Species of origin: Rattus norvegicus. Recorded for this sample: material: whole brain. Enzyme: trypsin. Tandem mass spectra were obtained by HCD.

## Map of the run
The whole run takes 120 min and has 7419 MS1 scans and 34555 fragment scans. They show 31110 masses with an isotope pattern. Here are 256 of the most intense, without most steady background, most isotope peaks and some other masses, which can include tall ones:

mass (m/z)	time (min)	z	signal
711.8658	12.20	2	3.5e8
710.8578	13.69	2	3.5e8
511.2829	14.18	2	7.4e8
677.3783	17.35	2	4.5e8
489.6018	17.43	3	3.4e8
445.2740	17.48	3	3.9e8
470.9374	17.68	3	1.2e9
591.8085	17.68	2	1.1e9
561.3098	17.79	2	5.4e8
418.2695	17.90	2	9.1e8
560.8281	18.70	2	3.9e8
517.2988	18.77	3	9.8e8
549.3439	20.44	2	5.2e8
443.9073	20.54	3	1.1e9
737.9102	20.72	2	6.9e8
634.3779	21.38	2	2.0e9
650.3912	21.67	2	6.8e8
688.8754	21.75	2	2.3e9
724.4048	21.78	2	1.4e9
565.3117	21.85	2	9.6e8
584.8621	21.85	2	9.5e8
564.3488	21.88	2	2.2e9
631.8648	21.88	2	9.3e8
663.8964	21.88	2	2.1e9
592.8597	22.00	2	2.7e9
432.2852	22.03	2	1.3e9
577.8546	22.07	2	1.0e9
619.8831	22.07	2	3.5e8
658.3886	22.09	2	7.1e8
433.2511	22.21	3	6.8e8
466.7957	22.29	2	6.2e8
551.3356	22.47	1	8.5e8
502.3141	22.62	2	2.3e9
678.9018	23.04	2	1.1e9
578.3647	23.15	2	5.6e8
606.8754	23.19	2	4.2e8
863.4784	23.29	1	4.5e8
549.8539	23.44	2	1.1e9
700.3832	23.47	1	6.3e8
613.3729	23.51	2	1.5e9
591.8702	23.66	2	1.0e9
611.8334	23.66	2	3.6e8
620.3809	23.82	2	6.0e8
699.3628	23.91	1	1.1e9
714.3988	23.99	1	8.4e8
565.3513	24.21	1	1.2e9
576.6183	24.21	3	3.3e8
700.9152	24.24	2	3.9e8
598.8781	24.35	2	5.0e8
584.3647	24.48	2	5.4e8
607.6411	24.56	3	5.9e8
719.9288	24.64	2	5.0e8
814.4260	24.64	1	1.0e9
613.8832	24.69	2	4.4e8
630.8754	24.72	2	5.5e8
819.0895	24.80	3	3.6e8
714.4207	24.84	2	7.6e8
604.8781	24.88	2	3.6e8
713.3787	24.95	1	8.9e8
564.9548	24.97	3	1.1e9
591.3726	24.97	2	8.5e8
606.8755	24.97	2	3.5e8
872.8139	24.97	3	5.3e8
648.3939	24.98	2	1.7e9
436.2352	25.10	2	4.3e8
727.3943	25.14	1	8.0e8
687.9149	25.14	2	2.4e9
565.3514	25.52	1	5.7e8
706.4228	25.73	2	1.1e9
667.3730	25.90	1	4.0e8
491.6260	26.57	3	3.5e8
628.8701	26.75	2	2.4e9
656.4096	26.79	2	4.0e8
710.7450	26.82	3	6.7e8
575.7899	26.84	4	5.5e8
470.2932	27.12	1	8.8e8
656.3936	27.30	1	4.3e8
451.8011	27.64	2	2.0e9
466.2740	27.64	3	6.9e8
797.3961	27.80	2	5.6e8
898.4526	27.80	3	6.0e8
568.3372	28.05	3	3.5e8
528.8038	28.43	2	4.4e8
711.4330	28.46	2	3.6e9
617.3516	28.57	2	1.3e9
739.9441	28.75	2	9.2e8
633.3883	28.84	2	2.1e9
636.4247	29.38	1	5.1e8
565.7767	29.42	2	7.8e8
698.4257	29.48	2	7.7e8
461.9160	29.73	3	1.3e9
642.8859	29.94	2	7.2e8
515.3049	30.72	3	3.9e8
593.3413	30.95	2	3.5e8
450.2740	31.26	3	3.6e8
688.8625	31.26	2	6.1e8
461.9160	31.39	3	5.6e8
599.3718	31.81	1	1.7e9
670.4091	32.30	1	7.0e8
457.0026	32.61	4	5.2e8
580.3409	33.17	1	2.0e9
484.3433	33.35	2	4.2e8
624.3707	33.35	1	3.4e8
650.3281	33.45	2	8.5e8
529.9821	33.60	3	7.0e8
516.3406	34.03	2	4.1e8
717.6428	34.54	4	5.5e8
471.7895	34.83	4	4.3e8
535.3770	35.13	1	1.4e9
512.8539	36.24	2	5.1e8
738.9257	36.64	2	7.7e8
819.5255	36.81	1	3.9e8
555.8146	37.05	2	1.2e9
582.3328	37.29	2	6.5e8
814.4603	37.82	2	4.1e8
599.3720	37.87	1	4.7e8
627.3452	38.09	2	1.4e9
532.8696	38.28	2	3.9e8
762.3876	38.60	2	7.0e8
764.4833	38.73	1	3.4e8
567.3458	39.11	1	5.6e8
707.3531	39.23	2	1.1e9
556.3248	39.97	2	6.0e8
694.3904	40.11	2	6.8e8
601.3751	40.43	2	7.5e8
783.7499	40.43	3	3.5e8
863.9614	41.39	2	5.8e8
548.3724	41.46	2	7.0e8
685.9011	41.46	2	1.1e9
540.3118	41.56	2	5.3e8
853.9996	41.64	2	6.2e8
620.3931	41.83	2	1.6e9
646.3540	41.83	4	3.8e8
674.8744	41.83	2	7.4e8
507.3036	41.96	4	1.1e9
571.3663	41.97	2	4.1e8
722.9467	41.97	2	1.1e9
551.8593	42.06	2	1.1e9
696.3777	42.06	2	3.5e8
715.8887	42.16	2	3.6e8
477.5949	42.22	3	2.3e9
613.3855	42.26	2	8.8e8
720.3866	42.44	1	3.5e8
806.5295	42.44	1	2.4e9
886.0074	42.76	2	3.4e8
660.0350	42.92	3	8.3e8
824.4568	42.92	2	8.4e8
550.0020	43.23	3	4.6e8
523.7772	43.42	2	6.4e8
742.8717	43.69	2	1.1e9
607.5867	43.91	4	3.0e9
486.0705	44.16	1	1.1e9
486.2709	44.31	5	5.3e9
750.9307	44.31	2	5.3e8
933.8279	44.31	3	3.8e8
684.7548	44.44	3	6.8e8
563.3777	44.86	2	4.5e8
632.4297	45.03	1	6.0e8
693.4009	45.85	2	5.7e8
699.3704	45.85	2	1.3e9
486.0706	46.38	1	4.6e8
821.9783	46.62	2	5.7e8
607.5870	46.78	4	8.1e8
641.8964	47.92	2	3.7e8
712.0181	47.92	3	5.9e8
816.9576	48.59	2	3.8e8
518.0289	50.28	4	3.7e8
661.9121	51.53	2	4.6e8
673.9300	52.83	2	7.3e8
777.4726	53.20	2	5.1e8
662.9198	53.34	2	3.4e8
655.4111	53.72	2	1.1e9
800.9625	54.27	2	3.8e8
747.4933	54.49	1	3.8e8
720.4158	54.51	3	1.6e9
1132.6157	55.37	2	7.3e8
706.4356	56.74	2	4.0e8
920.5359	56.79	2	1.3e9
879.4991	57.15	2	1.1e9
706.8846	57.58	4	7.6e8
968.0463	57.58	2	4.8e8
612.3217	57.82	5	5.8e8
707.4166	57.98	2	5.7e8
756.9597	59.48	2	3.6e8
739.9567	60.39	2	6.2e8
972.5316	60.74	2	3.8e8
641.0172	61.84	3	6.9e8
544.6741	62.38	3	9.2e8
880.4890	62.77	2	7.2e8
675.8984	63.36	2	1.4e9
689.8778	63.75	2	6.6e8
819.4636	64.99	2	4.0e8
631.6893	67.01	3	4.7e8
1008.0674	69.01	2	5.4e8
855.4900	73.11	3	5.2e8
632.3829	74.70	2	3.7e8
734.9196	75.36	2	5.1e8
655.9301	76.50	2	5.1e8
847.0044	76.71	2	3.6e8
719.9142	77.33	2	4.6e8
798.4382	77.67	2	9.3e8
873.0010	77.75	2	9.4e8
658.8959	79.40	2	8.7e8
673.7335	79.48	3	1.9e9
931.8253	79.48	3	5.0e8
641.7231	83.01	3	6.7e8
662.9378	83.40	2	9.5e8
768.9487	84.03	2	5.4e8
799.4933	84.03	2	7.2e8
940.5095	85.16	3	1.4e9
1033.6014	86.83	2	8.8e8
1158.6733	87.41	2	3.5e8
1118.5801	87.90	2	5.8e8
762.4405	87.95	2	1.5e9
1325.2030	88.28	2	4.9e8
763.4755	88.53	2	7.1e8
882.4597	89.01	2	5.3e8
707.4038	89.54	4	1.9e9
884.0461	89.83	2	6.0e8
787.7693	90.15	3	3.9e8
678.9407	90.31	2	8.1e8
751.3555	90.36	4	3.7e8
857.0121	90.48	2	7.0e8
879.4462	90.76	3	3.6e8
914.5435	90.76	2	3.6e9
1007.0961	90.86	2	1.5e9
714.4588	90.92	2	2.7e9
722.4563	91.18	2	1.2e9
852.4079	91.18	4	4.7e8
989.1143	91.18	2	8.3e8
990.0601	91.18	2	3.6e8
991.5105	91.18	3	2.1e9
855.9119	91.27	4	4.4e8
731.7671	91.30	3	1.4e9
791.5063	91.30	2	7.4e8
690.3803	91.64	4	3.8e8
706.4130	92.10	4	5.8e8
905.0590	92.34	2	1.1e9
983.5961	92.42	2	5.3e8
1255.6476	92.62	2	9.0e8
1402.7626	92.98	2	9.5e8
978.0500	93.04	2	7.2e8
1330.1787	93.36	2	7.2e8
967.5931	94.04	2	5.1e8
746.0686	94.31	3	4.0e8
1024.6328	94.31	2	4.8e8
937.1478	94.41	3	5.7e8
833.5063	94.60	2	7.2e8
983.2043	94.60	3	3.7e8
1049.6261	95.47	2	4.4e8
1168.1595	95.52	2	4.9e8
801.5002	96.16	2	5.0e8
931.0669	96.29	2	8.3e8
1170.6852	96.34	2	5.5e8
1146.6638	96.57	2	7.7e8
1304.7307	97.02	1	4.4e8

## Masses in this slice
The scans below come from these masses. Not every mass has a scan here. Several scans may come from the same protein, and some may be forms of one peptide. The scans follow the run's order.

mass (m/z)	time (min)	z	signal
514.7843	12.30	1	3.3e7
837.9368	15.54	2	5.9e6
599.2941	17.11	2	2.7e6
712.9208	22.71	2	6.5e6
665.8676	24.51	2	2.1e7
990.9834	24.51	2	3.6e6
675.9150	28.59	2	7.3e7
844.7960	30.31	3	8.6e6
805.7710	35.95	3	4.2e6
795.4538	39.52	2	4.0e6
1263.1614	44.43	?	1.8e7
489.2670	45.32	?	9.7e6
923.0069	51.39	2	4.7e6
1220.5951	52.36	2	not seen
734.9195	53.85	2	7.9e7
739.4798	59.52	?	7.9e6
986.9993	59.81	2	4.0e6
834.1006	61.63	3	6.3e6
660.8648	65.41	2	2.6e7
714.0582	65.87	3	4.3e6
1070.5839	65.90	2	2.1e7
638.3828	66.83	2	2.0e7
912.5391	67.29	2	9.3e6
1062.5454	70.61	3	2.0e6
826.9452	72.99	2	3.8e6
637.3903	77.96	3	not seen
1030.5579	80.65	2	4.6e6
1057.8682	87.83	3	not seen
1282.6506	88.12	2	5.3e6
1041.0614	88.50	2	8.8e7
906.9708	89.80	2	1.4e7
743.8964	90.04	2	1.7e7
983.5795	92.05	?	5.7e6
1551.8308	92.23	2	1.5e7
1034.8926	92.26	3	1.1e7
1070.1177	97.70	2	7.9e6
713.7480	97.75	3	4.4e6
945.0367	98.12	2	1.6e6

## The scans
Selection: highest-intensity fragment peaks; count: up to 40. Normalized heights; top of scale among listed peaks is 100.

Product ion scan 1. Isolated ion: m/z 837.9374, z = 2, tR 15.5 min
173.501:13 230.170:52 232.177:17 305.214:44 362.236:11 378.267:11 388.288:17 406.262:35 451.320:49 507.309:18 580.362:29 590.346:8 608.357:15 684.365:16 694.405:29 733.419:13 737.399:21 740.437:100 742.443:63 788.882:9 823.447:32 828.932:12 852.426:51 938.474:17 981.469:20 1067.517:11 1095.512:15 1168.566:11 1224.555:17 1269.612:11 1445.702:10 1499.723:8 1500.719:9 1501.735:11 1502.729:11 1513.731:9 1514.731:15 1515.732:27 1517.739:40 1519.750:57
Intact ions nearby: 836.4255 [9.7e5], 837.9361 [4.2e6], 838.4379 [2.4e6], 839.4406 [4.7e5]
Peak annotations: cleaved tag (305.214); a1 (378.267); b1 (406.262); y1 (451.320); b2 (507.309); y2 (580.362); b3-H2O (590.346); b3 (608.357); y3 (694.405); b4 (737.399); y4 (823.447); p-H2O++ (828.932); b5 (852.426); y5 (938.474); b6 (981.469); y6 (1067.517); b7 (1095.512); y7 (1168.566); b8 (1224.555); y8 (1269.612)
Sequence: (tmtpro)-TTTEDENEK(tmtpro)
Confidence: 99%
From: MTCL family member 3 (Mtcl3, A0ABK0L8H3)

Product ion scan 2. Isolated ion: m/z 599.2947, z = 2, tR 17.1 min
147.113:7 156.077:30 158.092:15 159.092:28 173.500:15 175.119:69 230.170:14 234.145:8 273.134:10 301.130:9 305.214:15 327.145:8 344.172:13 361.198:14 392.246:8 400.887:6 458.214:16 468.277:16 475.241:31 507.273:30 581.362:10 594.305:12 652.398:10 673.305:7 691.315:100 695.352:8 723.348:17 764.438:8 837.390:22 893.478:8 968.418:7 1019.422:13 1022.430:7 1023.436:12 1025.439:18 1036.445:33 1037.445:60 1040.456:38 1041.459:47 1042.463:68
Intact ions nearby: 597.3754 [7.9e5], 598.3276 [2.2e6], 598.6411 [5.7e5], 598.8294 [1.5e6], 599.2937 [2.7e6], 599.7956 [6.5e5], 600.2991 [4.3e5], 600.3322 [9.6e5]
Peak annotations: y1-NH3 (158.092); imm. W (159.092); y1 (175.119); NW-CO internal (273.134); NW internal (301.130); cleaved tag (305.214); y2-NH3 (344.172); y2 (361.198); b1 (392.246); y3-NH3 (458.214); y3 (475.241); b2 (507.273); b3 (594.305); y5-H2O (673.305); y5 (691.315); a4 (695.352); b4 (723.348); b5 (837.390)
Sequence: (tmtpro)-SDSENWR
Confidence: 99%
From: GRB10 interacting GYF protein 1 (Gigyf1, A0ABK0LD97)

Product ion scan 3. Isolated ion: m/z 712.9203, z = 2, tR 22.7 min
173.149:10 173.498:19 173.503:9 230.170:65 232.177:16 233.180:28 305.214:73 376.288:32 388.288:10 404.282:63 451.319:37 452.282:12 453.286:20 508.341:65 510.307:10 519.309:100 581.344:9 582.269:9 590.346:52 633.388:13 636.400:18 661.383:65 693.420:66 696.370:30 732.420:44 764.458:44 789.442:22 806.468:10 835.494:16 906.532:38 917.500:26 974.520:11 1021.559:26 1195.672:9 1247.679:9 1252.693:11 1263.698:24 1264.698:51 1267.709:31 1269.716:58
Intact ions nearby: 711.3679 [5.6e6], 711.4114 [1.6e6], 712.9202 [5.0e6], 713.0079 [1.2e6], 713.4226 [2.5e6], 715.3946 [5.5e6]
Peak annotations: cleaved tag (305.214); a1 (376.288); b1 (404.282); y1 (451.319); y2 (508.341); b2 (519.309); b3 (590.346); a4 (633.388); y3 (636.400); b4 (661.383); y4 (693.420); b5 (732.420); y5 (764.458); b6 (789.442); y6 (835.494); y7 (906.532); b7 (917.500); b8 (974.520); y8 (1021.559)
Sequence: (tmtpro)-VDAAAGQGK(tmtpro)
Confidence: 99%
From: Ribosome-binding protein 1 (Rrbp1, F1M853)

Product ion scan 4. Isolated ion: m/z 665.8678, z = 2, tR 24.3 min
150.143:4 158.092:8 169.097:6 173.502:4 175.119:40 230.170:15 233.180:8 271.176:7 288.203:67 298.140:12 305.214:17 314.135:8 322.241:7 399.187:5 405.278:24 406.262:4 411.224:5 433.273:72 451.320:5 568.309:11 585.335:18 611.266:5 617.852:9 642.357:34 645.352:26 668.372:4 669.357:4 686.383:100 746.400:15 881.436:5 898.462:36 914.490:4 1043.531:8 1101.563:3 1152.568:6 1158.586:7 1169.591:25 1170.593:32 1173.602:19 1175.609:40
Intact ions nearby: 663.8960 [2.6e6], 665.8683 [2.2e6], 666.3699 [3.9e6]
Peak annotations: y1-NH3 (158.092); PA internal (169.097); y1 (175.119); y2-NH3 (271.176); y2 (288.203); PAE internal (298.140); cleaved tag (305.214); PDT internal (314.135); TPAE internal (399.187); a1 (405.278); PAEL internal (411.224); b1 (433.273); y5-NH3 (568.309); y5 (585.335); PDTPAE internal (611.266); b3 (645.352); y6-H2O (668.372); y6-NH3 (669.357); y6 (686.383); b4 (746.400); y8-NH3 (881.436); y8 (898.462); b6 (914.490); b7 (1043.531)
Sequence: (tmtpro)-QPDTPAELR
Confidence: 99%
From: Maleylacetoacetate isomerase (Gstz1, P57113)

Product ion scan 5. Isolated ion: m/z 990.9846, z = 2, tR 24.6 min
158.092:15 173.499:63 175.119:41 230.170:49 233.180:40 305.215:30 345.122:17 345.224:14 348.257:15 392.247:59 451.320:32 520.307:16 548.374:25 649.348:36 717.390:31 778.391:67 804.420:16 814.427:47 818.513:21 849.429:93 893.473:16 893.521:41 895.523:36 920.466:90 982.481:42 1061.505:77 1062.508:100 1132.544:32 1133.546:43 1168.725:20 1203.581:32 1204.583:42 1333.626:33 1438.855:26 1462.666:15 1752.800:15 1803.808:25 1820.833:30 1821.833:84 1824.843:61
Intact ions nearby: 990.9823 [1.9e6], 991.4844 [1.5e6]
Peak annotations: y1-NH3 (158.092); y1 (175.119); cleaved tag (305.215); PC(cam)S internal (345.122); y3 (345.224); b1 (392.247); b2 (520.307); b3 (649.348); y7 (717.390); b4 (778.391); y8 (804.420); b5 (849.429); b6 (920.466); p-NH3++ (982.481); y10 (1061.505); y10 iso1 (1062.508); y11 (1132.544); y11 iso1 (1133.546); y12 (1203.581); y12 iso1 (1204.583)
Sequence: (tmtpro)-SQEEAAPC(cam)SPTSSLGR
Confidence: 99%
From: Bridging integrator 2 (Bin2, Q68FR2)

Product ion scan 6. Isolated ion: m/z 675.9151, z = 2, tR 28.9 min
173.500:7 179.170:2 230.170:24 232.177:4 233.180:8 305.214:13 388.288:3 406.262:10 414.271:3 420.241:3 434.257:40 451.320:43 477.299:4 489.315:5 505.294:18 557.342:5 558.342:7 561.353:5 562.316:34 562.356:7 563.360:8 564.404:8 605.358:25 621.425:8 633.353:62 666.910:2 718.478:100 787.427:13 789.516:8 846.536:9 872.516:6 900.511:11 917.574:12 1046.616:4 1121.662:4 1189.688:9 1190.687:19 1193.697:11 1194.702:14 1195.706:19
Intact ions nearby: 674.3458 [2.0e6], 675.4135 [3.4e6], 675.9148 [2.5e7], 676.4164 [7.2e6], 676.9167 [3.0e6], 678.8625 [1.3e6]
Peak annotations: cleaved tag (305.214); a1 (406.262); b1 (434.257); y1 (451.320); a2 (477.299); b2 (505.294); b3 (562.316); y2 (564.404); a4 (605.358); y3 (621.425); b4 (633.353); p-H2O++ (666.910); y4 (718.478); b6 (787.427); y5 (789.516); y6 (846.536); a7 (872.516); b7 (900.511); y7 (917.574)
Sequence: (tmtpro)-EAGAPGIK(tmtpro)
Confidence: 99%
From: Zinc transporter SLC39A7 (Slc39a7, Q6MGB4)

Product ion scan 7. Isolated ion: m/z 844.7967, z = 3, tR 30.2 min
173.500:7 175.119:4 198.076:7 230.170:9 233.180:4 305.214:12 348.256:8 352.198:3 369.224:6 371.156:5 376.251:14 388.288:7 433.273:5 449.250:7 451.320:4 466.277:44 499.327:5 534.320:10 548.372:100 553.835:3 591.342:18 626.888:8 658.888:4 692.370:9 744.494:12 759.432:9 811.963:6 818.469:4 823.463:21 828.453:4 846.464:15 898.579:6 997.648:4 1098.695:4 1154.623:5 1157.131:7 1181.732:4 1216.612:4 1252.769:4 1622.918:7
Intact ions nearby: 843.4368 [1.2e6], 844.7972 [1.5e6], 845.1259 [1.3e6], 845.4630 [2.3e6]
Peak annotations: y1 (175.119); cleaved tag (305.214); a1 (348.256); y3-NH3 (352.198); y3 (369.224); PSAD internal (371.156); b1 (376.251); b2 (433.273); y4-NH3 (449.250); y4 (466.277); y6++ (499.327); b3 (534.320); b4 (591.342); y9-CH4SO++ (626.888); y9++ (658.888); b6 (759.432); a7 (818.469); p-CH4SO+++ (823.463); b7-H2O (828.453); b7 (846.464); y5 (898.579); y6 (997.648); y7 (1098.695); y8-CH4SO (1181.732); b11 (1216.612); y9-CH4SO (1252.769); y13-CH4SO (1622.918)
Sequence: (tmtpro)-AGTGPASPSADAM(ox)TVK(tmtpro)PPPR
Confidence: 99%
From: Contactin-2 (Cntn2, P22063)

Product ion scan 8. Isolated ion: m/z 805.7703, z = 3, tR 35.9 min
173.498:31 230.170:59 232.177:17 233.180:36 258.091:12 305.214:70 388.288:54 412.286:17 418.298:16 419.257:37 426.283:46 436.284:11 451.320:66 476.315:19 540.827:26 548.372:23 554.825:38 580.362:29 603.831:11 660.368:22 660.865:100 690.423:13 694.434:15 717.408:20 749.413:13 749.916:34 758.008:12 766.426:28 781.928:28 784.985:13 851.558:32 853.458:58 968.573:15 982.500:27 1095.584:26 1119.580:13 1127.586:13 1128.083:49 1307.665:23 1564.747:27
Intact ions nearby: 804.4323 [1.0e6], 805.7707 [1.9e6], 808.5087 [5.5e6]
Peak annotations: PC(cam) internal (258.091); cleaved tag (305.214); b1 (419.257); b2++ (426.283); y1 (451.320); b4++ (554.825); y2 (580.362); b6++ (660.865); b7++ (717.408); y4 (766.426); b8++ (781.928); b2 (851.558); y5 (853.458); y6 (982.500); y7 (1095.584); y9 (1307.665); y11 (1564.747)
Sequence: (tmtpro)-NK(tmtpro)PC(cam)PDLESGEEK(tmtpro)
Confidence: 99%
From: N-acetylneuraminate (7)9-O-acetyltransferase (Casd1, M0R6Q0)

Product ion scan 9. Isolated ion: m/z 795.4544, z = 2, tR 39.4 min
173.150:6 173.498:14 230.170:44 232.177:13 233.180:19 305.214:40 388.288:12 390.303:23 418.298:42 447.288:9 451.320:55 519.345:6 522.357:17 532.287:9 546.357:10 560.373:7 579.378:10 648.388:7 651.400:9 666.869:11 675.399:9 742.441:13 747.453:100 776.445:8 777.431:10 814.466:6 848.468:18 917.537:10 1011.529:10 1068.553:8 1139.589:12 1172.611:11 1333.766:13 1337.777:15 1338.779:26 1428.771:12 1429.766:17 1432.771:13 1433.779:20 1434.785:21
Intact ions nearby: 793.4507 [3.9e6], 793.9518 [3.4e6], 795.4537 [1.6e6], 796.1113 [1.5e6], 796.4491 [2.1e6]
Peak annotations: cleaved tag (305.214); a1 (390.303); b1 (418.298); y1 (451.320); b2 (519.345); y2 (579.378); b3 (648.388); y3 (742.441); b4 (777.431); b5 (848.468); b6 (1011.529); b7 (1139.589); y7 (1172.611)
Sequence: (tmtpro)-LTEEAYQK(tmtpro)
Confidence: 50%
Alternatives: (tmtpro)-ITEEAYQK(tmtpro) (prob. 50%)
From: 3',5'-cyclic-AMP phosphodiesterase 4D (Pde4d, P14270)

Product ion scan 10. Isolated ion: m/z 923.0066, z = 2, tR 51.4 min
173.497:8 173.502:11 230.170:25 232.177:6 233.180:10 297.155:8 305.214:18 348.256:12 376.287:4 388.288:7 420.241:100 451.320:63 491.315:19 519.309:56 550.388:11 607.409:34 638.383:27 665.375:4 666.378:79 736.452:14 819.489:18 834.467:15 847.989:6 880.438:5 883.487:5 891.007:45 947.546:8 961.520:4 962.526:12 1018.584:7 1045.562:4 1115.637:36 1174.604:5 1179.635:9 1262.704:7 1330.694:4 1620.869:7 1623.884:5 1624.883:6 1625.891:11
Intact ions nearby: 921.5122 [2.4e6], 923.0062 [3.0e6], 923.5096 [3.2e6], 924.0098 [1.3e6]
Peak annotations: PAQ internal (297.155); cleaved tag (305.214); b1 (420.241); y1 (451.320); a2 (491.315); b2 (519.309); y2 (550.388); y3 (607.409); a3 (638.383); b3 (666.378); y4 (736.452); y5-CH4SO (819.489); b5 (834.467); y5 (883.487); p-CH4SO++ (891.007); y6-CH4SO (947.546); b6 (962.526); y7-CH4SO (1018.584); b7-CH4SO (1045.562); y8-CH4SO (1115.637); b8-CH4SO (1174.604); y8 (1179.635); y9-CH4SO (1262.704); b10-CH4SO (1330.694)
Sequence: (tmtpro)-DVFPAQM(ox)EGVK(tmtpro)
Confidence: 99%
From: Mitochondrial import receptor subunit TOM40B (Tomm40l, A4F267)

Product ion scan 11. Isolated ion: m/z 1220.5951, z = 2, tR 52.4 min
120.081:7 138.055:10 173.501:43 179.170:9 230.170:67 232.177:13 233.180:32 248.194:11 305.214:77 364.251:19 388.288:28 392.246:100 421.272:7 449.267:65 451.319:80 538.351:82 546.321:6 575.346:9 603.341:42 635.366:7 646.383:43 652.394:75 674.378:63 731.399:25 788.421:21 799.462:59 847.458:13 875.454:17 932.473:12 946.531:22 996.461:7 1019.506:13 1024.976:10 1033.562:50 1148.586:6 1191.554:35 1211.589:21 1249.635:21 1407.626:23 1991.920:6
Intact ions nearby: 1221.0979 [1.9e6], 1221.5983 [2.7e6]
Peak annotations: imm. F (120.081); cleaved tag (305.214); a1 (364.251); b1 (392.246); a2 (421.272); b2 (449.267); y1 (451.319); y2 (538.351); b3 (546.321); a4 (575.346); b4 (603.341); y3-NH3 (635.366); a5 (646.383); y3 (652.394); b5 (674.378); b6 (731.399); b7 (788.421); y4 (799.462); a8 (847.458); b8 (875.454); b9 (932.473); y5 (946.531); y18++ (996.461); b10 (1019.506); y19++ (1024.976); y6 (1033.562); y7 (1148.586); b12 (1191.554); p-H2O++ (1211.589); y8 (1249.635); b14 (1407.626); y18 (1991.920)
Sequence: (tmtpro)-SGPGAGGSGSGDTDSFFNSK(tmtpro)
Confidence: 99%
From: Ephrin-B1 (Efnb1, P52796)

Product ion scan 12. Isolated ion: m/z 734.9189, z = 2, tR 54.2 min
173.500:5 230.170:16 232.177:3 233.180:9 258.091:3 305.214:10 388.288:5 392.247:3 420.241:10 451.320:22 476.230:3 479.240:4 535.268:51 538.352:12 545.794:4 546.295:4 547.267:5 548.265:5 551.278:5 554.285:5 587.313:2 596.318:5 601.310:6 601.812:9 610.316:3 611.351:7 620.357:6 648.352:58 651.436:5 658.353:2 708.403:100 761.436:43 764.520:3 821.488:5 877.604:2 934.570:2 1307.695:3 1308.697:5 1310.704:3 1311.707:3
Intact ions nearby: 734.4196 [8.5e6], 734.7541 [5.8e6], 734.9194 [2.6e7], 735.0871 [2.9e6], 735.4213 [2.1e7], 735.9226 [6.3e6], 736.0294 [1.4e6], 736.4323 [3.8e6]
Peak annotations: PC(cam) internal (258.091); cleaved tag (305.214); a1 (392.247); b1 (420.241); y1 (451.320); b2 (535.268); y2 (611.351); a3 (620.357); b3 (648.352); y3 (708.403); b4 (761.436); y4 (821.488); y5 (934.570)
Sequence: (tmtpro)-DDLIPC(cam)K(tmtpro)
Confidence: 99%
From: Peripheral plasma membrane protein CASK (Cask, Q62915)

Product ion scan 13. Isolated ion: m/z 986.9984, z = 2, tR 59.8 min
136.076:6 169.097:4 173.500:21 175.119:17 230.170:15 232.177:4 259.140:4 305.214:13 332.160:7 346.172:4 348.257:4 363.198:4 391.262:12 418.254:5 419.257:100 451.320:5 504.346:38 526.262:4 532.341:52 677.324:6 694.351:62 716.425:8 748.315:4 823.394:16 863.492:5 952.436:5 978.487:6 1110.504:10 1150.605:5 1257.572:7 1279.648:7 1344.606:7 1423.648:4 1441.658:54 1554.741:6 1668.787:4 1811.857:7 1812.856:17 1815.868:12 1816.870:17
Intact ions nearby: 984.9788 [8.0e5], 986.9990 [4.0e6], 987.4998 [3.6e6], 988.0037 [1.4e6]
Peak annotations: imm. Y (136.076); PA internal (169.097); y1 (175.119); y2-NH3 (259.140); cleaved tag (305.214); PSF internal (332.160); y3-NH3 (346.172); y3 (363.198); a1 (391.262); b1 (419.257); a2 (504.346); y4 (526.262); b2 (532.341); y6-NH3 (677.324); y6 (694.351); b4 (716.425); y7 (823.394); b5 (863.492); y8 (952.436); p-NH3++ (978.487); y10 (1110.504); b8 (1150.605); y11 (1257.572); b9 (1279.648); y12 (1344.606); y13-H2O (1423.648); y13 (1441.658); y14 (1554.741)
Sequence: (tmtpro)-NLPSFGTEEPAYSTR
Confidence: 99%
From: Histone acetyltransferase KAT7 (Kat7, Q810T5)

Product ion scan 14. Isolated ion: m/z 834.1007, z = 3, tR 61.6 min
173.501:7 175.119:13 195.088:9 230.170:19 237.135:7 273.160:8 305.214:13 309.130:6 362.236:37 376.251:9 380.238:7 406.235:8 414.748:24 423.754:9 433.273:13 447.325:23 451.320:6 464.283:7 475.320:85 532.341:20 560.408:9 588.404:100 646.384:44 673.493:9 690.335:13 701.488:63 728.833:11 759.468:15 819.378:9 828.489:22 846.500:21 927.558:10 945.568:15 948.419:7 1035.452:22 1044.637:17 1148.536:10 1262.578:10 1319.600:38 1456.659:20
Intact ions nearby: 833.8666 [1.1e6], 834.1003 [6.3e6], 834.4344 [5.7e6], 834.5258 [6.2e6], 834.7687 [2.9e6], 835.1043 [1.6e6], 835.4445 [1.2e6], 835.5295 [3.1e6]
Peak annotations: y1 (175.119); HG internal (195.088); VH internal (237.135); cleaved tag (305.214); HGN internal (309.130); b1 (376.251); b2 (433.273); b3 (532.341); b4 (646.384); y6 (690.335); y13++ (728.833); b5 (759.468); y7 (819.378); b6-H2O (828.489); b6 (846.500); b7-H2O (927.558); b7 (945.568); y8 (948.419); y9 (1035.452); b8 (1044.637); y10 (1148.536); y11 (1262.578); y12 (1319.600); y13 (1456.659)
Sequence: (tmtpro)-AGVNISVVHGNLSEEAANQMR
Confidence: 99%
From: Oxygen-dependent coproporphyrinogen-III oxidase, mitochondrial (Cpox, Q3B7D0)

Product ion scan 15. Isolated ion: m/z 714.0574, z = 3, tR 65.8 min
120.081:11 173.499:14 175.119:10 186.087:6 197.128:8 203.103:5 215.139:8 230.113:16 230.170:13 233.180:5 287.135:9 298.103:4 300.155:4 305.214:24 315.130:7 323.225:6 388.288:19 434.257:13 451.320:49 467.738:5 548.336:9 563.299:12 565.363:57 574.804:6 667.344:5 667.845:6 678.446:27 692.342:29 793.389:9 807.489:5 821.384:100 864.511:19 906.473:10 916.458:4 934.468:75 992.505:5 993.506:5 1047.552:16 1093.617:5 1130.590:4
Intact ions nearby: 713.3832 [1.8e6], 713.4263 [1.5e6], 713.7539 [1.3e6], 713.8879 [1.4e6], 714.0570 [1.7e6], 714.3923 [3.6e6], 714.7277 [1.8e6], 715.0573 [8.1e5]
Peak annotations: QG internal (186.087); IT-H2O internal (197.128); IT internal (215.139); TQ internal (230.113); TQG internal (287.135); GEL internal (300.155); cleaved tag (305.214); QGE internal (315.130); b1 (434.257); y1 (451.320); y2-NH3 (548.336); b2 (563.299); y2 (565.363); y3 (678.446); b3 (692.342); a4 (793.389); y4 (807.489); b4 (821.384); y5 (864.511); a5 (906.473); b5-H2O (916.458); b5 (934.468); b6 (1047.552); y7 (1093.617); b7-H2O (1130.590)
Sequence: (tmtpro)-EEEELITQGELNK(tmtpro)
Confidence: 99%
From: Acyl-CoA thioesterase 9 (Acot9, F7ETS0)

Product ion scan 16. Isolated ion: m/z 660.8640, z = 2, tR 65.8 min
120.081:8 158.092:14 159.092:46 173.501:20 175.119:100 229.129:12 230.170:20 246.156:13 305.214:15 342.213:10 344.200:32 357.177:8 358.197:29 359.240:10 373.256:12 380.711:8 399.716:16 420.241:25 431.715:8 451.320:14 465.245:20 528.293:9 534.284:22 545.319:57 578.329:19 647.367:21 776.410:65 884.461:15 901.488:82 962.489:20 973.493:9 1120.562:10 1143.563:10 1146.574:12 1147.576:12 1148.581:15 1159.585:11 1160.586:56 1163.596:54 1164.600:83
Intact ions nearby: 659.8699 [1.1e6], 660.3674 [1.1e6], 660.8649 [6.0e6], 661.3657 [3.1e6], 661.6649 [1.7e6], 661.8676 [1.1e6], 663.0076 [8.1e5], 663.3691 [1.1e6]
Peak annotations: y1-NH3 (158.092); imm. W (159.092); y1 (175.119); y2-NH3 (229.129); y2 (246.156); cleaved tag (305.214); y3-NH3 (342.213); NLE internal (357.177); y3 (359.240); b1 (420.241); y4-NH3 (528.293); b2 (534.284); y4 (545.319); b3 (647.367); b4 (776.410); y7-NH3 (884.461); y7 (901.488); b5 (962.489)
Sequence: (tmtpro)-DNLEWLAR
Confidence: 99%
From: 26S proteasome non-ATPase regulatory subunit 1 (Psmd1, O88761)

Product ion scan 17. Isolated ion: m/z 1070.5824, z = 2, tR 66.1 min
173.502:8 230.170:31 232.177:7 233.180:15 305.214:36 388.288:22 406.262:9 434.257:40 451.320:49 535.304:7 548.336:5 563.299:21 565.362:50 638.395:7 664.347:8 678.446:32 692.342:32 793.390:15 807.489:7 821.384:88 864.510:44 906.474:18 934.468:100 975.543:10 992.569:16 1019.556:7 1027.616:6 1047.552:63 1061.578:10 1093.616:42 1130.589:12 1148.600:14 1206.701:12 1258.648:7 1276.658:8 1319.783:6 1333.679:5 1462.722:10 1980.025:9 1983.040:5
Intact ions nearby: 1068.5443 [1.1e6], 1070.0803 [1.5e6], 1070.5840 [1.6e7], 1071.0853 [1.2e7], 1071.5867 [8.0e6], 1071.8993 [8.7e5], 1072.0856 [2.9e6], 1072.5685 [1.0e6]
Same neutral mass as scan 15, in a different charge state and at about the same time. Shared peaks include that scan's b5, b6, y1, y2, y3, y4, y5 and y7.
Peak annotations: cleaved tag (305.214); a1 (406.262); b1 (434.257); y1 (451.320); a2 (535.304); y2-NH3 (548.336); b2 (563.299); y2 (565.362); a3 (664.347); y3 (678.446); b3 (692.342); a4 (793.390); y4 (807.489); b4 (821.384); y5 (864.510); a5 (906.474); b5 (934.468); y6-NH3 (975.543); y6 (992.569); a6 (1019.556); b6 (1047.552); p-H2O++ (1061.578); y7 (1093.616); b7-H2O (1130.589); b7 (1148.600); y8 (1206.701); b8-H2O (1258.648); b8 (1276.658); y9 (1319.783); b9 (1333.679); b10 (1462.722)
Sequence: (tmtpro)-EEEELITQGELNK(tmtpro)
Confidence: 99%
From: Acyl-CoA thioesterase 9 (Acot9, F7ETS0)

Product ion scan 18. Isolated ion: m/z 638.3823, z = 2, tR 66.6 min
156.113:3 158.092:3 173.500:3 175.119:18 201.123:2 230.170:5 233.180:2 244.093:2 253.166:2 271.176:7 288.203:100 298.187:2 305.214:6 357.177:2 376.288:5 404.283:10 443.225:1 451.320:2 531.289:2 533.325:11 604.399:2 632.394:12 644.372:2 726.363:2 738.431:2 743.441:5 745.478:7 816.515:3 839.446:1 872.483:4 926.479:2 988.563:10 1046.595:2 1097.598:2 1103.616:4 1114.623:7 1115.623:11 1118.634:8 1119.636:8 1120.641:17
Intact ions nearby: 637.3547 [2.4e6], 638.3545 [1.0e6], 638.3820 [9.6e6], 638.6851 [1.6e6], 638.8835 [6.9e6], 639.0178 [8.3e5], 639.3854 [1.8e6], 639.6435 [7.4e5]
Peak annotations: y1-NH3 (158.092); y1 (175.119); AGD internal (244.093); y2-NH3 (271.176); y2 (288.203); cleaved tag (305.214); LAGD internal (357.177); a1 (376.288); b1 (404.283); y4-NH3 (443.225); y5 (531.289); b2 (533.325); a3 (604.399); b3 (632.394); y6 (644.372); y7 (743.441); b4 (745.478); b5 (816.515); y8 (872.483); b7 (988.563)
Sequence: (tmtpro)-VEVLAGDLR
Confidence: 99%
From: Contactin-2 (Cntn2, P22063)

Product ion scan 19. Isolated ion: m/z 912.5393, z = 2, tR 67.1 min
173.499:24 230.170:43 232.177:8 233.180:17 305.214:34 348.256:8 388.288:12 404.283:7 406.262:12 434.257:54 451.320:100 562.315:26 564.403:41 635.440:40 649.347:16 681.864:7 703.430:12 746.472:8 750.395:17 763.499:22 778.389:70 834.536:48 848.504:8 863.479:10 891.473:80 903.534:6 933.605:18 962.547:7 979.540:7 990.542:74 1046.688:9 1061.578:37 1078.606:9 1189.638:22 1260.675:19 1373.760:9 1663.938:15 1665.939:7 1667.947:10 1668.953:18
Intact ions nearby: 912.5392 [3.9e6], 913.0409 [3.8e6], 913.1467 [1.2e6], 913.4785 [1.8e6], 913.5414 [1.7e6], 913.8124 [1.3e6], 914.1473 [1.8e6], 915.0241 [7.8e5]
Peak annotations: cleaved tag (305.214); a1 (406.262); b1 (434.257); y1 (451.320); b2 (562.315); y2 (564.403); y3 (635.440); b3 (649.347); y4-NH3 (746.472); a4 (750.395); y4 (763.499); b4 (778.389); y5 (834.536); a5 (863.479); b5 (891.473); p-H2O++ (903.534); y6 (933.605); a6 (962.547); b6 (990.542); y7 (1046.688); b7 (1061.578); b8 (1189.638); b9 (1260.675); b10 (1373.760)
Sequence: (tmtpro)-EQSELVAQALK(tmtpro)
Confidence: 99%
From: DnaJ heat shock protein family (Hsp40) member C13 (Dnajc13, A0A8I6AFJ7)

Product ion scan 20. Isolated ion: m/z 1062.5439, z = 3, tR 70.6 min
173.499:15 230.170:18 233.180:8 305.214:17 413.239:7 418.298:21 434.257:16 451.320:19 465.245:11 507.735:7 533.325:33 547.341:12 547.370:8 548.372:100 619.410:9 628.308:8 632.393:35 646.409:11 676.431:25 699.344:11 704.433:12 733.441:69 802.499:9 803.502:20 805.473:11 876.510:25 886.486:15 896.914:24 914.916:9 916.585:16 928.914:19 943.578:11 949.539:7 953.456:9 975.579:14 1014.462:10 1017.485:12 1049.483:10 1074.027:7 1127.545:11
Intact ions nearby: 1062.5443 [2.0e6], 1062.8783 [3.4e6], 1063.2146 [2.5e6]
Peak annotations: cleaved tag (305.214); LVAE internal (413.239); y1 (451.320); b1 (465.245); y2 (548.372); y3 (619.410); b2 (628.308); y4 (676.431); b3 (699.344); y5 (805.473); y6 (876.510); b14++ (928.914); y7 (975.579); b6 (1014.462); b16++ (1049.483); b7 (1127.545)
Sequence: (tmtpro)-C(cam)YASNNLGTAM(ox)SHEIQLVAEGAPK(tmtpro)
Confidence: 99%
From: Neural cell adhesion molecule L1 (L1cam, Q05695)

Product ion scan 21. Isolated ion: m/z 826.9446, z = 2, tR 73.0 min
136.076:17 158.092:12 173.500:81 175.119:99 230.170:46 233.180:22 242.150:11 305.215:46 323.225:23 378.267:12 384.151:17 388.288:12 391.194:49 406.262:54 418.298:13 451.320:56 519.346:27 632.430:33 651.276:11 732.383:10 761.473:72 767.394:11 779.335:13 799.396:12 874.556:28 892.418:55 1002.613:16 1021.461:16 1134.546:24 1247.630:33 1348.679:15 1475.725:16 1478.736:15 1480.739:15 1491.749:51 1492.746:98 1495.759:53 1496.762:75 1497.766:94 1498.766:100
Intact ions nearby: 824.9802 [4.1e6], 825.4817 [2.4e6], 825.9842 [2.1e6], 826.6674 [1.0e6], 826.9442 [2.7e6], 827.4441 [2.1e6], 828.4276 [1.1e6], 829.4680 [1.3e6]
Peak annotations: y1-NH3 (158.092); y1 (175.119); cleaved tag (305.215); a1 (378.267); y3 (391.194); b1 (406.262); b2 (519.346); b3 (632.430); y5 (651.276); b4 (761.473); y6 (779.335); b5 (874.556); y7 (892.418); b6 (1002.613); y8 (1021.461); y9 (1134.546); y10 (1247.630)
Sequence: (tmtpro)-TLLELQMESER
Confidence: 99%
From: GRB10 interacting GYF protein 1 (Gigyf1, A0ABK0LD97)

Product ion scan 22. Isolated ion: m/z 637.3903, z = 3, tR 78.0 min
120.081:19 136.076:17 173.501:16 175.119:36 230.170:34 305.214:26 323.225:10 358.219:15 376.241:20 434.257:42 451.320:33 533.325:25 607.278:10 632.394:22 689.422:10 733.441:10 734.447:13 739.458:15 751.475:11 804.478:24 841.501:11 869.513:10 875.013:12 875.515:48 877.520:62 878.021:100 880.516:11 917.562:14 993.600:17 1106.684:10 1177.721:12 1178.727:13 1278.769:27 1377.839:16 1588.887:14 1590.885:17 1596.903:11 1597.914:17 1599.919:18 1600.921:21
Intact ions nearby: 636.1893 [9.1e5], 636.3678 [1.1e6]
Peak annotations: y1 (175.119); cleaved tag (305.214); y4++ (376.241); b1 (434.257); b2 (533.325); b3 (632.394); y10++ (689.422); b4 (733.441); y4-NH3 (734.447); y4 (751.475); b5 (804.478); y5 (880.516); b6 (917.562); y6 (993.600); y7 (1106.684); y8 (1177.721); y8 iso1 (1178.727); y9 (1278.769); y10 (1377.839)
Sequence: (tmtpro)-EVVTAIIESGK(tmtpro)R
Confidence: 99%
From: LanC like glutathione S-transferase 2 (Lancl2, A0ABK0LJ32)

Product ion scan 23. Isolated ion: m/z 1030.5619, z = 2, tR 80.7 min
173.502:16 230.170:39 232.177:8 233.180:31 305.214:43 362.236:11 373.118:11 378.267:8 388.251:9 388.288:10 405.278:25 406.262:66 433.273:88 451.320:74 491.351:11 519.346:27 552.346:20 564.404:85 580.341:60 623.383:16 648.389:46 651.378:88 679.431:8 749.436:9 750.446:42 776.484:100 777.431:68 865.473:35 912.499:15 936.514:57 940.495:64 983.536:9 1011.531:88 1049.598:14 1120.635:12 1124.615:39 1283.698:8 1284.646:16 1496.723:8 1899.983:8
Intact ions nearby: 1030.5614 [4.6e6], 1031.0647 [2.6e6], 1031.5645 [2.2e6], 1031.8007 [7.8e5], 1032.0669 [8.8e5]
Peak annotations: cleaved tag (305.214); C(cam)PD internal (373.118); a1 (378.267); b1 (406.262); y1 (451.320); a2 (491.351); b2 (519.346); y2 (564.404); b3 (648.389); y3 (679.431); a4 (749.436); y4 (776.484); b4 (777.431); a5 (912.499); y5 (936.514); b5 (940.495); a6 (983.536); b6 (1011.531); y6 (1049.598); y7 (1120.635); b7 (1124.615); y8 (1283.698); b8 (1284.646); b10 (1496.723)
Sequence: (tmtpro)-TIEEYAIC(cam)PDLK(tmtpro)
Confidence: 99%
From: Phosphoglucomutase-1 (Pgm1, A0ABZ3NNE4)

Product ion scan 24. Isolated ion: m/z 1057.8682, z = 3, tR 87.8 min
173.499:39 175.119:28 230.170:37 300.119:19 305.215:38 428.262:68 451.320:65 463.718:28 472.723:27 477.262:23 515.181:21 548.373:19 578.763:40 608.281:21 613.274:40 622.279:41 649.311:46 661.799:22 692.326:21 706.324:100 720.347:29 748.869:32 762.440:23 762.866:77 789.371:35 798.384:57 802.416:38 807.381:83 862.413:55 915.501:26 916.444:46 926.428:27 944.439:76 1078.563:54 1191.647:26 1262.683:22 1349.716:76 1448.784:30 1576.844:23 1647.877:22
Peak annotations: y1 (175.119); PDS internal (300.119); cleaved tag (305.215); b7-H2O++ (463.718); b7++ (472.723); b2 (477.262); b9++ (578.763); b10-H2O++ (613.274); b10++ (622.279); b4 (649.311); b11-H2O++ (661.799); b12++ (706.324); b5 (720.347); b13++ (762.866); b6-H2O (789.371); b14++ (798.384); y7 (802.416); b6 (807.381); b15++ (862.413); y8 (915.501); a7 (916.444); b7-H2O (926.428); b7 (944.439); y9 (1078.563); y10 (1191.647); y11 (1262.683); y12 (1349.716); y13 (1448.784); y14 (1576.844); y15 (1647.877)
Sequence: (tmtpro)-GDGDASHPDSPALAQVSALYINAQQVSR
Confidence: 99%
From: Phosphatidylinositol glycan anchor biosynthesis, class O (Pigo, A0ABK0LN10)

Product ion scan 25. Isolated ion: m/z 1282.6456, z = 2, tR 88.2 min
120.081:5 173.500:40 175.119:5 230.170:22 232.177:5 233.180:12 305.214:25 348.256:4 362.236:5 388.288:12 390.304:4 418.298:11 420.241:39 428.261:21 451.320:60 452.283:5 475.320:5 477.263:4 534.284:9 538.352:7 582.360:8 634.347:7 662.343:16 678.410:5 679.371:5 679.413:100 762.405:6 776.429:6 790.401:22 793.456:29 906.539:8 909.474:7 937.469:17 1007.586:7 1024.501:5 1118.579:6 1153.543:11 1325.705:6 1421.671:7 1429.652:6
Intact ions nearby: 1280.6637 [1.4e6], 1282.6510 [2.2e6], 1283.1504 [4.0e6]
Peak annotations: imm. F (120.081); cleaved tag (305.214); b1 (420.241); y1 (451.320); b2 (477.263); b3 (534.284); y2 (582.360); a4 (634.347); b4 (662.343); y3 (679.413); a5 (762.405); y4-NH3 (776.429); b5 (790.401); y4 (793.456); y5 (906.539); a6 (909.474); b6 (937.469); y6 (1007.586); b7 (1024.501); b8 (1153.543); b10 (1429.652)
Sequence: (tmtpro)-DGGQQFSEEFQTLNPMK(tmtpro)
Confidence: 99%
From: Maleylacetoacetate isomerase (Gstz1, P57113)

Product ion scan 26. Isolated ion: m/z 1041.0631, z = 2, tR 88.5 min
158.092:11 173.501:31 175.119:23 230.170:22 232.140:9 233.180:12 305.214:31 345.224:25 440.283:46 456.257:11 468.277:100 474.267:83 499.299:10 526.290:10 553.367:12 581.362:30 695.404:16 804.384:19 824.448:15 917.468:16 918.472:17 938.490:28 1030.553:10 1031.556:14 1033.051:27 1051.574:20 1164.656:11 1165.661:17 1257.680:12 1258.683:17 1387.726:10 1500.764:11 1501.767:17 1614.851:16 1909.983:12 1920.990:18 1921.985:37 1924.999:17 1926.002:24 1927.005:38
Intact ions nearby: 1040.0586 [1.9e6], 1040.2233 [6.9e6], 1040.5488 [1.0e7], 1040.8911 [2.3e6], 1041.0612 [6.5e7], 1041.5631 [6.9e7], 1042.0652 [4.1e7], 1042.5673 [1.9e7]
Peak annotations: y1-NH3 (158.092); y1 (175.119); y2 (232.140); cleaved tag (305.214); y3 (345.224); a1 (440.283); y4-H2O (456.257); b1 (468.277); y4 (474.267); a2 (553.367); b2 (581.362); b3 (695.404); y7 (804.384); b4 (824.448); y8 (917.468); y8 iso1 (918.472); b5 (938.490); y9 (1030.553); b6 (1051.574); b7 (1164.656); y11 (1257.680); y11 iso1 (1258.683); y13 (1500.764); y13 iso1 (1501.767)
Sequence: (tmtpro)-YINENLIINTDELGR
Confidence: 99%
From: T-complex protein 1 subunit alpha (Tcp1, P28480)

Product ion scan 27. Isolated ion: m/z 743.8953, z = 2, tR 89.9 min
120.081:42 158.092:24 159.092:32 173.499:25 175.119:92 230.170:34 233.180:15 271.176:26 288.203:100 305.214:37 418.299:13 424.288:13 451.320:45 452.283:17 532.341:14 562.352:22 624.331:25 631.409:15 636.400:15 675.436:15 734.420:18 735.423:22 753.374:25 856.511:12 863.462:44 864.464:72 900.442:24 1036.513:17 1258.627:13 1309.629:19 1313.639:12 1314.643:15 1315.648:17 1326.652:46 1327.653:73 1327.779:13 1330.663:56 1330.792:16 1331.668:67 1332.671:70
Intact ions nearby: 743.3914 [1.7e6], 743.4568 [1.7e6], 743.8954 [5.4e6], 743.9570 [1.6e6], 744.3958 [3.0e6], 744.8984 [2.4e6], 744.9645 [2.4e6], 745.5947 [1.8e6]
Peak annotations: imm. F (120.081); y1-NH3 (158.092); y1 (175.119); y2-NH3 (271.176); y2 (288.203); cleaved tag (305.214); a1 (424.288); b1 (452.283); b3 (624.331); y6 (734.420); b4 (753.374); y7 (863.462); b5 (900.442)
Sequence: (tmtpro)-FGDEFLGELR
Confidence: 99%
From: Ras GTPase-activating protein 3 (Rasa3, Q9QYJ2)

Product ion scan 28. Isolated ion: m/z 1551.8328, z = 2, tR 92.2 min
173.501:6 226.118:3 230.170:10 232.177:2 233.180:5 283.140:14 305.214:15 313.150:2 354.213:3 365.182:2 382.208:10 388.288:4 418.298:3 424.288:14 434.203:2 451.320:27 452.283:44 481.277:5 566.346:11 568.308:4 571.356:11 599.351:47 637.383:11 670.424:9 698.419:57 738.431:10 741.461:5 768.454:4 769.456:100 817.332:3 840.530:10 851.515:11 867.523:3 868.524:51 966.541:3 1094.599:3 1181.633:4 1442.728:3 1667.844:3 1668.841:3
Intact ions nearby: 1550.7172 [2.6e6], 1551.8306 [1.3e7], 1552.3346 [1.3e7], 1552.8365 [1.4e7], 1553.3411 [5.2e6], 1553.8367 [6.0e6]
Peak annotations: PQ internal (226.118); PGQ internal (283.140); cleaved tag (305.214); SPQ internal (313.150); VPGQ internal (382.208); a1 (424.288); y1 (451.320); b1 (452.283); PGQVV internal (481.277); y2 (566.346); PGQVVS internal (568.308); a2 (571.356); b2 (599.351); y3 (637.383); a3 (670.424); b3 (698.419); y4 (738.431); a4 (741.461); b4 (769.456); a5 (840.530); y5 (851.515); b5 (868.524); y6 (966.541); y8 (1094.599); y9 (1181.633); y12 (1442.728); y14 (1667.844); y14 iso1 (1668.841)
Sequence: (tmtpro)-FFVAVPGQVVSPQSSSSGADLTADK(tmtpro)
Confidence: 99%
From: C-Jun-amino-terminal kinase-interacting protein 4 (Spag9, A0A0G2K6E8)

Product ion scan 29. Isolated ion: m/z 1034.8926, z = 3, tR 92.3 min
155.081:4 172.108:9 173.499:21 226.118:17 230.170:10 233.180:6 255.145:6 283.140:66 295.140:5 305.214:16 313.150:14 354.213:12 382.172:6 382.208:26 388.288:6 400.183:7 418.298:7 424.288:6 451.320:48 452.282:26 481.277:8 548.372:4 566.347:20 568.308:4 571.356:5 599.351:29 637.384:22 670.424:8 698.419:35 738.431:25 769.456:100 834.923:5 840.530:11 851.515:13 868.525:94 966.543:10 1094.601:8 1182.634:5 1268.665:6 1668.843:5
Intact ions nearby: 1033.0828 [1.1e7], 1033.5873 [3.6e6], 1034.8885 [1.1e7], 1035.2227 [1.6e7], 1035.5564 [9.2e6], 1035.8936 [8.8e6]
Same neutral mass as scan 28, in a different charge state and at about the same time. Recurring here: scan 28's b5, y1, y2, y3, y4, y5, y6 and y8.
Peak annotations: PG internal (155.081); PQ internal (226.118); PGQ internal (283.140); SPQ-H2O internal (295.140); cleaved tag (305.214); SPQ internal (313.150); VPGQ internal (382.208); SPQS internal (400.183); a1 (424.288); y1 (451.320); b1 (452.282); PGQVV internal (481.277); y2 (566.347); PGQVVS internal (568.308); a2 (571.356); b2 (599.351); y3 (637.384); a3 (670.424); b3 (698.419); y4 (738.431); b4 (769.456); a5 (840.530); y5 (851.515); b5 (868.525); y6 (966.543); y8 (1094.601); y10 (1268.665)
Sequence: (tmtpro)-FFVAVPGQVVSPQSSSSGADLTADK(tmtpro)
Confidence: 99%
From: C-Jun-amino-terminal kinase-interacting protein 4 (Spag9, A0A0G2K6E8)

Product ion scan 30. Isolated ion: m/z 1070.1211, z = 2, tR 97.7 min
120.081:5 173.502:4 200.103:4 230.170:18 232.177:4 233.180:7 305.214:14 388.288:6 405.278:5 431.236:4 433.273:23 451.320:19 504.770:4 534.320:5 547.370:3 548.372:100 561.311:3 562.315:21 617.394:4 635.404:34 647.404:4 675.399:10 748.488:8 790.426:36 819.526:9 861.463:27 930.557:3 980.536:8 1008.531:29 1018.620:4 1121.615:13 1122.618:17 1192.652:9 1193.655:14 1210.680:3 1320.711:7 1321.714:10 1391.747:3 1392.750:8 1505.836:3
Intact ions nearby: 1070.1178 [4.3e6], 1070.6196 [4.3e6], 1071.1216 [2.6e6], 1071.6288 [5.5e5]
Peak annotations: imm. F (120.081); AQ internal (200.103); cleaved tag (305.214); a1 (405.278); b1 (433.273); y1 (451.320); a2 (534.320); y2 (548.372); b2 (562.315); y3-H2O (617.394); y3 (635.404); a3 (647.404); b3 (675.399); y4 (748.488); b4 (790.426); y5 (819.526); b5 (861.463); y6-NH3 (930.557); a6 (980.536); b6 (1008.531); y7 (1018.620); b7 (1121.615); b7 iso1 (1122.618); b8 (1192.652); b9 (1320.711); b9 iso1 (1321.714); b10 (1391.747)
Sequence: (tmtpro)-QELDAFLAQALSPK(tmtpro)
Confidence: 99%
From: Family with sequence similarity 120 member A (Fam120a, D4AB03)

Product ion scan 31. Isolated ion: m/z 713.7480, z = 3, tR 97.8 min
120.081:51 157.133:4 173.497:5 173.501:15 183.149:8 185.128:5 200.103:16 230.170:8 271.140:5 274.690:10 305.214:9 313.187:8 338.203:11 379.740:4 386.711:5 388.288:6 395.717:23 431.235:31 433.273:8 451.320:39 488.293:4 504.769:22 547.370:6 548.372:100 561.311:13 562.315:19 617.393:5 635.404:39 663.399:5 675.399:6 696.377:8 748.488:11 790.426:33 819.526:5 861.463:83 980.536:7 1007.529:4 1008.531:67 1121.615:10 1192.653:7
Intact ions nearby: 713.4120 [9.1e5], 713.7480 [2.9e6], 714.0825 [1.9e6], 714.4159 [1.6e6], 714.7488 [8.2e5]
Same neutral mass as scan 30, in a different charge state and at about the same time. The peaks in common include scan 30's b6, b7, b8, y1, y2, y3, y4 and y5.
Peak annotations: imm. F (120.081); LA-CO internal (157.133); LA internal (185.128); AQ internal (200.103); AQA internal (271.140); y2++ (274.690); cleaved tag (305.214); LAQ internal (313.187); b1 (433.273); y1 (451.320); y2 (548.372); b2 (562.315); y3-H2O (617.393); y3 (635.404); b3 (675.399); y4 (748.488); b4 (790.426); y5 (819.526); b5 (861.463); a6 (980.536); b6 (1008.531); b7 (1121.615); b8 (1192.653)
Sequence: (tmtpro)-QELDAFLAQALSPK(tmtpro)
Confidence: 99%
From: Family with sequence similarity 120 member A (Fam120a, D4AB03)

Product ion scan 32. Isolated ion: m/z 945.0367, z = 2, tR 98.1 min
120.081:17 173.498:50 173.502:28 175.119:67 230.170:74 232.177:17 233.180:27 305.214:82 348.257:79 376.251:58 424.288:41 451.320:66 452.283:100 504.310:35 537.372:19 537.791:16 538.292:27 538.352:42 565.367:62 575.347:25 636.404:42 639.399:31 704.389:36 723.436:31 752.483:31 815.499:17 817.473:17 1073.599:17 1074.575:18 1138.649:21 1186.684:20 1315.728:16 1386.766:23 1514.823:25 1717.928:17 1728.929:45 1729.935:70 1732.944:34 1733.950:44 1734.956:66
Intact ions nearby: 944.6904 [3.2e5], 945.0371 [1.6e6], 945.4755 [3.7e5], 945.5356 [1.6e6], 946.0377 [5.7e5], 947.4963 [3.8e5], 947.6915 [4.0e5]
Peak annotations: y1 (175.119); cleaved tag (305.214); a1 (348.257); b1 (376.251); b2 (504.310); b3 (575.347); b4 (704.389); y7 (815.499); b5 (817.473); b7 (1074.575)
Sequence: (tmtpro)-AQAELQELLTIAER
Confidence: 99%
From: [histone H3]-trimethyl-L-lysine(4) demethylase (Kdm5c, A0ABK0LYB6)

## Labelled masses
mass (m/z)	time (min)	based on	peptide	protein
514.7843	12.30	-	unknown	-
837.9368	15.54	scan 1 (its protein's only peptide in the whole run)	(tmtpro)-TTTEDENEK(tmtpro)	Mtcl3 (rests on one peptide)
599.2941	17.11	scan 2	(tmtpro)-SDSENWR	Gigyf1
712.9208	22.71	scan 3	(tmtpro)-VDAAAGQGK(tmtpro)	Rrbp1
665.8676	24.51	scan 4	(tmtpro)-QPDTPAELR	Gstz1
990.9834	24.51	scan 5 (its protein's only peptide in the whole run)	(tmtpro)-SQEEAAPC(cam)SPTSSLGR	Bin2 (rests on one peptide)
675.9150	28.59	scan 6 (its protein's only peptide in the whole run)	(tmtpro)-EAGAPGIK(tmtpro)	Slc39a7 (rests on one peptide)
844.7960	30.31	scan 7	(tmtpro)-AGTGPASPSADAM(ox)TVK(tmtpro)PPPR	Cntn2
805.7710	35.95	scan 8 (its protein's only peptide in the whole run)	(tmtpro)-NK(tmtpro)PC(cam)PDLESGEEK(tmtpro)	Casd1 (rests on one peptide)
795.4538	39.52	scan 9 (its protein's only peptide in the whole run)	(tmtpro)-LTEEAYQK(tmtpro) (I or L uncertain)	Pde4d (rests on one peptide)
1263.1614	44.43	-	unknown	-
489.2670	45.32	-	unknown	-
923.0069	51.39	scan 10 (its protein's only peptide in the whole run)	(tmtpro)-DVFPAQM(ox)EGVK(tmtpro)	Tomm40l (rests on one peptide)
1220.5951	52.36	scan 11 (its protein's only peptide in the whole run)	(tmtpro)-SGPGAGGSGSGDTDSFFNSK(tmtpro)	Efnb1 (rests on one peptide)
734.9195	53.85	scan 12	(tmtpro)-DDLIPC(cam)K(tmtpro)	Cask
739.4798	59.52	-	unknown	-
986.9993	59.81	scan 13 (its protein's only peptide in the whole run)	(tmtpro)-NLPSFGTEEPAYSTR	Kat7 (rests on one peptide)
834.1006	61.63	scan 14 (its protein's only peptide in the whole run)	(tmtpro)-AGVNISVVHGNLSEEAANQMR	Cpox (rests on one peptide)
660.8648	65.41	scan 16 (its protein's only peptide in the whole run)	(tmtpro)-DNLEWLAR	Psmd1 (rests on one peptide)
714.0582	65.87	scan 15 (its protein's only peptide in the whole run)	(tmtpro)-EEEELITQGELNK(tmtpro)	Acot9 (rests on one peptide)
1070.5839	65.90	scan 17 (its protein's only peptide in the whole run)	(tmtpro)-EEEELITQGELNK(tmtpro)	Acot9 (rests on one peptide)
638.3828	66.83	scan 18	(tmtpro)-VEVLAGDLR	Cntn2
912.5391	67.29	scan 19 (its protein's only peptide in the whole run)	(tmtpro)-EQSELVAQALK(tmtpro)	Dnajc13 (rests on one peptide)
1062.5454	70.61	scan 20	(tmtpro)-C(cam)YASNNLGTAM(ox)SHEIQLVAEGAPK(tmtpro)	L1cam
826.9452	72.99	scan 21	(tmtpro)-TLLELQMESER	Gigyf1
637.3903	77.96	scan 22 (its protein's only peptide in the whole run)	(tmtpro)-EVVTAIIESGK(tmtpro)R	Lancl2 (rests on one peptide)
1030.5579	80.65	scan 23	(tmtpro)-TIEEYAIC(cam)PDLK(tmtpro)	Pgm1
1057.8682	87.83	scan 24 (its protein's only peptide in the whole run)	(tmtpro)-GDGDASHPDSPALAQVSALYINAQQVSR	Pigo (rests on one peptide)
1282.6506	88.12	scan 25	(tmtpro)-DGGQQFSEEFQTLNPMK(tmtpro)	Gstz1
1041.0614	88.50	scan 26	(tmtpro)-YINENLIINTDELGR	Tcp1
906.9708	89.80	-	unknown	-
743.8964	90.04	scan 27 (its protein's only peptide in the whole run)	(tmtpro)-FGDEFLGELR	Rasa3 (rests on one peptide)
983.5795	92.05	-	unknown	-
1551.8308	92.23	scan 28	(tmtpro)-FFVAVPGQVVSPQSSSSGADLTADK(tmtpro)	Spag9
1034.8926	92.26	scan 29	(tmtpro)-FFVAVPGQVVSPQSSSSGADLTADK(tmtpro)	Spag9
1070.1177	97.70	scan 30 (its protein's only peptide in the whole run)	(tmtpro)-QELDAFLAQALSPK(tmtpro)	Fam120a (rests on one peptide)
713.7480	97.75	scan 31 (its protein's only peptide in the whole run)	(tmtpro)-QELDAFLAQALSPK(tmtpro)	Fam120a (rests on one peptide)
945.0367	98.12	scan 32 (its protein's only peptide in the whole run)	(tmtpro)-AQAELQELLTIAER	Kdm5c (rests on one peptide)

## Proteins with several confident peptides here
- Scans 2 and 21: 2 peptides of GRB10 interacting GYF protein 1 (Gigyf1, A0ABK0LD97). These scans cover residues 239-245 and 814-824 of its 1088 residues.
- Scans 4 and 25: 2 peptides of Maleylacetoacetate isomerase (Gstz1, P57113). These scans cover residues 41-57 and 207-215 of its 216 residues.
- Scans 7 and 18: 2 peptides of Contactin-2 (Cntn2, P22063). These scans cover residues 375-383 and 896-915 of its 1040 residues.